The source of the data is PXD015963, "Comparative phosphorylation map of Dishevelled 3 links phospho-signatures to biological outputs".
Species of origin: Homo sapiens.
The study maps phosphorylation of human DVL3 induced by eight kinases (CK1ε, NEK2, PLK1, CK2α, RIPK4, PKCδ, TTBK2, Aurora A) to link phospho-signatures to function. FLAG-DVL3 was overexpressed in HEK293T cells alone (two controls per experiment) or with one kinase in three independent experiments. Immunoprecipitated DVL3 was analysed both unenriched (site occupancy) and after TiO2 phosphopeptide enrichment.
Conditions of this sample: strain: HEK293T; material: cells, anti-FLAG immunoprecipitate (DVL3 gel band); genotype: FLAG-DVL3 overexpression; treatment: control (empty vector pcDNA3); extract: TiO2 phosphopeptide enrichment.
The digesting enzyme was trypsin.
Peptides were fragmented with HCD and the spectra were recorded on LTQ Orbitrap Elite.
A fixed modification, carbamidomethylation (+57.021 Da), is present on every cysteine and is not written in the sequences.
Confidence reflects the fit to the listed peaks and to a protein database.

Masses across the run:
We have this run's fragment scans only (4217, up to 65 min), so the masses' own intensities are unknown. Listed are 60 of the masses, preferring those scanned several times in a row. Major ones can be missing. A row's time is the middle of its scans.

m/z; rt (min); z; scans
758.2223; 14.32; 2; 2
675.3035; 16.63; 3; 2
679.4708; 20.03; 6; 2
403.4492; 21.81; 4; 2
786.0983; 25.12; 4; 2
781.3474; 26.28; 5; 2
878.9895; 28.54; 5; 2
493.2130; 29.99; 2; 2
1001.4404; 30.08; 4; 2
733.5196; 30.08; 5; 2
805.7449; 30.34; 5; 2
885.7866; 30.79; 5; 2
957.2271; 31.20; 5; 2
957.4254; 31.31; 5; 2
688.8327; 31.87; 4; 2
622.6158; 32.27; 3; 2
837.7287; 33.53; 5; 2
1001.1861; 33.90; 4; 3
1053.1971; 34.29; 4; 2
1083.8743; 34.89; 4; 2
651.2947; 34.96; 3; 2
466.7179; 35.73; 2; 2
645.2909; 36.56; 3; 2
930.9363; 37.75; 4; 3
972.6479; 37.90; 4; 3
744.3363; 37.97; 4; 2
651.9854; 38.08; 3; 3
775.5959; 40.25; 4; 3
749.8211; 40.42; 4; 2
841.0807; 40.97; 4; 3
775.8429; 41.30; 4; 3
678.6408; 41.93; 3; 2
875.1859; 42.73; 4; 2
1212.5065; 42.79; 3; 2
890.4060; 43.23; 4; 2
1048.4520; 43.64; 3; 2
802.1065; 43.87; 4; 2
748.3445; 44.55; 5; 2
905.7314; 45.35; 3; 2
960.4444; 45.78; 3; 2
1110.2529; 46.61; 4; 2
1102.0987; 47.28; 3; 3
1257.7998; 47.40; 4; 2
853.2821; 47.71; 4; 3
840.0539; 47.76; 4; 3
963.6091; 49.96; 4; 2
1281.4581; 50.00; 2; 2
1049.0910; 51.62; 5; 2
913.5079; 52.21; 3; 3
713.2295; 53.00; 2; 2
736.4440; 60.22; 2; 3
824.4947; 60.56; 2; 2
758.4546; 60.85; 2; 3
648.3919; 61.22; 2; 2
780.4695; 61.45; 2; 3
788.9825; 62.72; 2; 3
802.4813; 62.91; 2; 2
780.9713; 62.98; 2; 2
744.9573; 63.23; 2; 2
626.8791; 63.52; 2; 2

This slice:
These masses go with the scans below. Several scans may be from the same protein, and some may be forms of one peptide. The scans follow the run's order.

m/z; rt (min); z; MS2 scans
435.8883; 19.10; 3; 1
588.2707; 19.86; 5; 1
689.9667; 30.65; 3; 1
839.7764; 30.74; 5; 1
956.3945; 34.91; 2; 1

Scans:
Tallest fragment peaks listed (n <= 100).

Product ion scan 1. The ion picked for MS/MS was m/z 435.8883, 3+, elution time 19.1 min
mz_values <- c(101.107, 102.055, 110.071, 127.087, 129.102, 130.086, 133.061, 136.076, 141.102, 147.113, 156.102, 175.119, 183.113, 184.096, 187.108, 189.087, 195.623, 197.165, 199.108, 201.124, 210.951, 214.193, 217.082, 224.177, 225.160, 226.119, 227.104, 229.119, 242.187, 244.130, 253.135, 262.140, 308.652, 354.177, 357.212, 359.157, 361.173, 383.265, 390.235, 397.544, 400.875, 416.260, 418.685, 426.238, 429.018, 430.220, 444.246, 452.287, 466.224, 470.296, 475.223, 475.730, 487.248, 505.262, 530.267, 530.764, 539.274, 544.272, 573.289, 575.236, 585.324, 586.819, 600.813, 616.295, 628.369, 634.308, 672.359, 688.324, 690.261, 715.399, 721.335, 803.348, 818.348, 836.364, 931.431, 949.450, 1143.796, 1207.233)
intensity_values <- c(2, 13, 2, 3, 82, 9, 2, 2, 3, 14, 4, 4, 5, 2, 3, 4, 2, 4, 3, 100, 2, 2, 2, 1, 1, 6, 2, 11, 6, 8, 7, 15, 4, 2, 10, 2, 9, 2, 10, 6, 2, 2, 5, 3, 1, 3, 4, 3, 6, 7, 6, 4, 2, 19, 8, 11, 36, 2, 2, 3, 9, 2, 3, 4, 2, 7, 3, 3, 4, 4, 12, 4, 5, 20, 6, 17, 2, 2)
Assignment: DLKIFSY[Phospho]IAR
Certainty: 55%
Peak identities:
| m/z | ion |
|---|---|
| 101.107 | Imm-K |
| 136.076 | Imm-Y |
| 175.119 | y1 |
| 201.124 | a2 |
| 229.119 | b2 |
| 242.187 | int. LK |
| 357.212 | b3 |
| 418.685 | y6(2+) |
| 430.220 | p-NH3(3+) |
| 452.287 | b4-H2O |
| 466.224 | y7-H2O(2+) |
| 470.296 | b4 |
| 475.223 | y7(2+) |
| 530.267 | y8-H2O(2+) |
| 530.764 | b8(2+) |
| 539.274 | y8(2+) |
| 586.819 | y9-H2O(2+) |
| 818.348 | y6-H2O |
| 836.364 | y6 |
| 931.431 | y7-H2O |
| 949.450 | y7 |

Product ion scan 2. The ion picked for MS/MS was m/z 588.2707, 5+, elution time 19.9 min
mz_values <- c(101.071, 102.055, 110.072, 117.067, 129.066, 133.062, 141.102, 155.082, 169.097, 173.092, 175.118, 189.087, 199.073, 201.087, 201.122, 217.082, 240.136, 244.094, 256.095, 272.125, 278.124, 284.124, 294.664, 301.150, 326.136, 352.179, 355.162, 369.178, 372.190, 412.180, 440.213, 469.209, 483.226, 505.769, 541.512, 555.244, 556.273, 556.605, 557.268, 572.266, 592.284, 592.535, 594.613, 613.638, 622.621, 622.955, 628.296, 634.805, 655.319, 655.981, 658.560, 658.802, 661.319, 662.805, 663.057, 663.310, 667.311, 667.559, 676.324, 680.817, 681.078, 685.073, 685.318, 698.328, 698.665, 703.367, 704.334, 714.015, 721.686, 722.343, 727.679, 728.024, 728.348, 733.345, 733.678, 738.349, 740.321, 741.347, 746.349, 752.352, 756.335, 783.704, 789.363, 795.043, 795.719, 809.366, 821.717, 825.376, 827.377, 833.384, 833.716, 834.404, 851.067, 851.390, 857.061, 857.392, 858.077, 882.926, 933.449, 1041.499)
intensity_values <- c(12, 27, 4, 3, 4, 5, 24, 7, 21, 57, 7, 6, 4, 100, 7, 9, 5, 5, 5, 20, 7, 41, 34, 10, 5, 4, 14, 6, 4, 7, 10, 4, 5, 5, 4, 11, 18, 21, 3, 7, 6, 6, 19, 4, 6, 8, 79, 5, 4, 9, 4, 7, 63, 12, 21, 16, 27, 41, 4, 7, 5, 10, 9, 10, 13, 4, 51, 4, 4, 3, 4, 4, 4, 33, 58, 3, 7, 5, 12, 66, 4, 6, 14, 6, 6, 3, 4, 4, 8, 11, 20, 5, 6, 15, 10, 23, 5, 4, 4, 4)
Assignment: AEAPADQGSEVTDNQREEAVHDQRER
Certainty: 98%
Peak identities:
| m/z | ion |
|---|---|
| 101.071 | Imm-Q |
| 102.055 | Imm-E |
| 110.072 | Imm-H |
| 141.102 | int. AP-CO |
| 169.097 | int. AP |
| 173.092 | a2 |
| 175.118 | y1 |
| 189.087 | int. SE-CO |
| 199.073 | int. SE-H2O |
| 201.087 | b2 |
| 201.122 | int. VT |
| 217.082 | int. SE |
| 240.136 | int. APA |
| 244.094 | int. DQ |
| 272.125 | b3 |
| 284.124 | int. PAD |
| 294.664 | y4(2+) |
| 352.179 | y5(2+) |
| 355.162 | int. APAD |
| 369.178 | b4 |
| 412.180 | int. PADQ |
| 440.213 | b5 |
| 555.244 | b6 |
| 556.273 | y13(3+) |
| 556.605 | y13(3+) iso1 |
| 594.613 | y14(3+) |
| 628.296 | y15(3+) |
| 634.805 | y10(2+) |
| 661.319 | y16(3+) |
| 704.334 | y17(3+) |
| 733.345 | y18(3+) |
| 733.678 | y18(3+) iso1 |
| 740.321 | b8 |
| 752.352 | y19(3+) |
| 795.043 | y20(3+) |
| 833.384 | y21(3+) |
| 833.716 | y21(3+) iso1 |
| 857.061 | y22(3+) |
| 857.392 | y22(3+) iso1 |

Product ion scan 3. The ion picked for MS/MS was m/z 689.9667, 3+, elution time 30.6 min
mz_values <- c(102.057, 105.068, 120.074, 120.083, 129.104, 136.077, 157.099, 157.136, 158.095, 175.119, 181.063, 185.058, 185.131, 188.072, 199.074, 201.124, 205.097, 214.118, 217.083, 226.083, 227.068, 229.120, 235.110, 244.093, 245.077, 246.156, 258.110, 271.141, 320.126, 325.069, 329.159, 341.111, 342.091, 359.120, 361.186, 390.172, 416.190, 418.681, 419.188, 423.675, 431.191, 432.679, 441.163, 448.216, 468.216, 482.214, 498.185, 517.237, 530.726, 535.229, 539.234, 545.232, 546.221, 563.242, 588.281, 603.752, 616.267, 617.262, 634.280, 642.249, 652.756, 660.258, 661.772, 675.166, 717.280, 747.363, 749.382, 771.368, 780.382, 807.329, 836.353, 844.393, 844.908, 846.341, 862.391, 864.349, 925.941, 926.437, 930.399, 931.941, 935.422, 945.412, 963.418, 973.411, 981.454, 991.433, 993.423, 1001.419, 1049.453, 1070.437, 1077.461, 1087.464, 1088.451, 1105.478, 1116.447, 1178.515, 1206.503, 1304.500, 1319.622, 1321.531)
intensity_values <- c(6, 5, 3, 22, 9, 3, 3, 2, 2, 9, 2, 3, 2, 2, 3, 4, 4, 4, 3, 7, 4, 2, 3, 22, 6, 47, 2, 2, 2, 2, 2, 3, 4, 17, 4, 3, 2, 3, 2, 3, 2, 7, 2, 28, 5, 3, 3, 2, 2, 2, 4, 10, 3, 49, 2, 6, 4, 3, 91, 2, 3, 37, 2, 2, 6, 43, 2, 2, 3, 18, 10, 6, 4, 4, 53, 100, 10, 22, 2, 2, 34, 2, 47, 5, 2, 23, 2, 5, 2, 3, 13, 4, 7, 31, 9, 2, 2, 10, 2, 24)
Assignment: GDRSEDFGVNEDLADSDAR
Certainty: 99%
Peak identities:
| m/z | ion |
|---|---|
| 120.083 | Imm-F |
| 158.095 | y1-NH3 |
| 175.119 | y1 |
| 201.124 | int. DL-CO |
| 205.097 | int. FG |
| 214.118 | int. VN |
| 217.083 | int. SE |
| 226.083 | int. NE-H2O |
| 227.068 | int. ED-H2O |
| 229.120 | int. DL |
| 244.093 | int. NE |
| 245.077 | int. ED |
| 246.156 | y2 |
| 271.141 | int. GVN |
| 320.126 | int. DFG |
| 329.159 | b3 |
| 341.111 | int. NED-H2O |
| 359.120 | int. NED |
| 361.186 | y3 |
| 416.190 | b4 |
| 423.675 | b8-H2O(2+) |
| 431.191 | y4-NH3 |
| 432.679 | b8(2+) |
| 448.216 | y4 |
| 482.214 | b9(2+) |
| 517.237 | a5 |
| 530.726 | b10-NH3(2+) |
| 539.234 | b10(2+) |
| 545.232 | b5 |
| 546.221 | y5-NH3 |
| 563.242 | y5 |
| 603.752 | b11(2+) |
| 616.267 | y6-H2O |
| 634.280 | y6 |
| 642.249 | b6-H2O |
| 652.756 | b12-NH3(2+) |
| 660.258 | b6 |
| 747.363 | y7 |
| 807.329 | b7 |
| 836.353 | a8 |
| 846.341 | b8-H2O |
| 862.391 | y8 |
| 864.349 | b8 |
| 935.422 | a9 |
| 945.412 | b9-H2O |
| 963.418 | b9 |
| 991.433 | y9 |
| 1077.461 | b10 |
| 1087.464 | y10-H2O |
| 1088.451 | y10-NH3 |
| 1105.478 | y10 |
| 1178.515 | a11 |
| 1206.503 | b11 |
| 1304.500 | b12-NH3 |
| 1321.531 | b12 |

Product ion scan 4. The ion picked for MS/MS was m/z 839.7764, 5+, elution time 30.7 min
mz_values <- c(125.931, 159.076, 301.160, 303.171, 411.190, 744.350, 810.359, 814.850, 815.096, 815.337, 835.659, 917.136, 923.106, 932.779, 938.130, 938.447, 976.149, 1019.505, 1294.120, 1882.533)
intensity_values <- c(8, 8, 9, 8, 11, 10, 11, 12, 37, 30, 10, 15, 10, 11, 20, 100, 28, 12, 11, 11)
Assignment: not identified

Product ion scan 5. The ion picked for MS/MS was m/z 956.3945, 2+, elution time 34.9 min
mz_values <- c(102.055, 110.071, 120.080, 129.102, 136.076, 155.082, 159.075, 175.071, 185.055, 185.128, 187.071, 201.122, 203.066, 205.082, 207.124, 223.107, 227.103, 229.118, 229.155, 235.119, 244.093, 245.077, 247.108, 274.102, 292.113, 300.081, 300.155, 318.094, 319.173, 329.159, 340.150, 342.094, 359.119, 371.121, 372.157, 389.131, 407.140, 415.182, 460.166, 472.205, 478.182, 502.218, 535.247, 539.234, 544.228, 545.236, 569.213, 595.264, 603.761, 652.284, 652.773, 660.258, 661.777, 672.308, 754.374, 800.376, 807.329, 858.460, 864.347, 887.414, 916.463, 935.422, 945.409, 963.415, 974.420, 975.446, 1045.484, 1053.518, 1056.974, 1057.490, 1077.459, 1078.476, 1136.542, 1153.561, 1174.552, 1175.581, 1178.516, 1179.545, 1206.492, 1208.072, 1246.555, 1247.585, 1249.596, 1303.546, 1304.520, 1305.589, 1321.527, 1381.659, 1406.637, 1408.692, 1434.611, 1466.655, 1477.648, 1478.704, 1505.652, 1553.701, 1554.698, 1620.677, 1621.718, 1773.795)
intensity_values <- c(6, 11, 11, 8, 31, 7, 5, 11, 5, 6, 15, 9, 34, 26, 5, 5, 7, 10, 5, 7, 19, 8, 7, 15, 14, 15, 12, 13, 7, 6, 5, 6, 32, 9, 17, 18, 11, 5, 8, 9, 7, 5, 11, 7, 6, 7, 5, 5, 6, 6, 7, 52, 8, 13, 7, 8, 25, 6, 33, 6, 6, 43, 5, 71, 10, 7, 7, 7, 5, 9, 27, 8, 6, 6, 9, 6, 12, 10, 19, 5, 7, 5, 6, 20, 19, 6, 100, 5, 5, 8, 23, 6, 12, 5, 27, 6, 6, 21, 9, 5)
Against scan 3, the neutral mass is about 156.10 Da lighter. Shared peaks include scan 3's b7, b8, b9, b10, b10(2+), b11, b11(2+) and b12. Moved by the same mass: that scan's y3 to 205.082 (y2 here), y4 to 292.113 (y3 here), y5 to 407.140 (y4 here), y6 to 478.182 (y5 here).
Assignment: GDRSEDFGVNEDLADSDA
Certainty: 99%
Peak identities:
| m/z | ion |
|---|---|
| 102.055 | Imm-E |
| 120.080 | Imm-F |
| 175.071 | int. DS-CO |
| 185.055 | int. DS-H2O |
| 185.128 | int. LA |
| 187.071 | y2-H2O |
| 201.122 | int. DL-CO |
| 203.066 | int. DS |
| 205.082 | y2 |
| 229.118 | int. DL |
| 244.093 | int. NE |
| 245.077 | int. ED |
| 274.102 | y3-H2O |
| 292.113 | y3 |
| 300.081 | int. DSD-H2O |
| 300.155 | int. DLA |
| 318.094 | int. DSD |
| 329.159 | b3 |
| 359.119 | int. NED |
| 389.131 | y4-H2O |
| 407.140 | y4 |
| 415.182 | int. DLAD |
| 460.166 | y5-H2O |
| 472.205 | int. NEDL |
| 478.182 | y5 |
| 539.234 | b10(2+) |
| 545.236 | b5 |
| 603.761 | b11(2+) |
| 660.258 | b6 |
| 807.329 | b7 |
| 864.347 | b8 |
| 935.422 | a9 |
| 945.409 | b9-H2O |
| 963.415 | b9 |
| 1077.459 | b10 |
| 1206.492 | b11 |
| 1321.527 | b12 |
| 1434.611 | b13 |
| 1477.648 | a14 |
| 1505.652 | b14 |
| 1620.677 | b15 |

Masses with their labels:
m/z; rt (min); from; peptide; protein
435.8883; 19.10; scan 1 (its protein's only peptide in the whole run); DLKIFSY[Phospho]IAR (uncertain); NOS1AP, if the peptide is right (rests on one peptide)
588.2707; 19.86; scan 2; AEAPADQGSEVTDNQREEAVHDQRER; CCDC8
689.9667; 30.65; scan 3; GDRSEDFGVNEDLADSDAR; ANXA1
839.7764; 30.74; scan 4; unassigned; -
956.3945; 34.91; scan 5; GDRSEDFGVNEDLADSDA; ANXA1

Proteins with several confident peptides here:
- Scans 3 and 5: 2 peptides of Annexin A1 (ANXA1, P04083). These scans cover residues 186-204 of its 346 residues.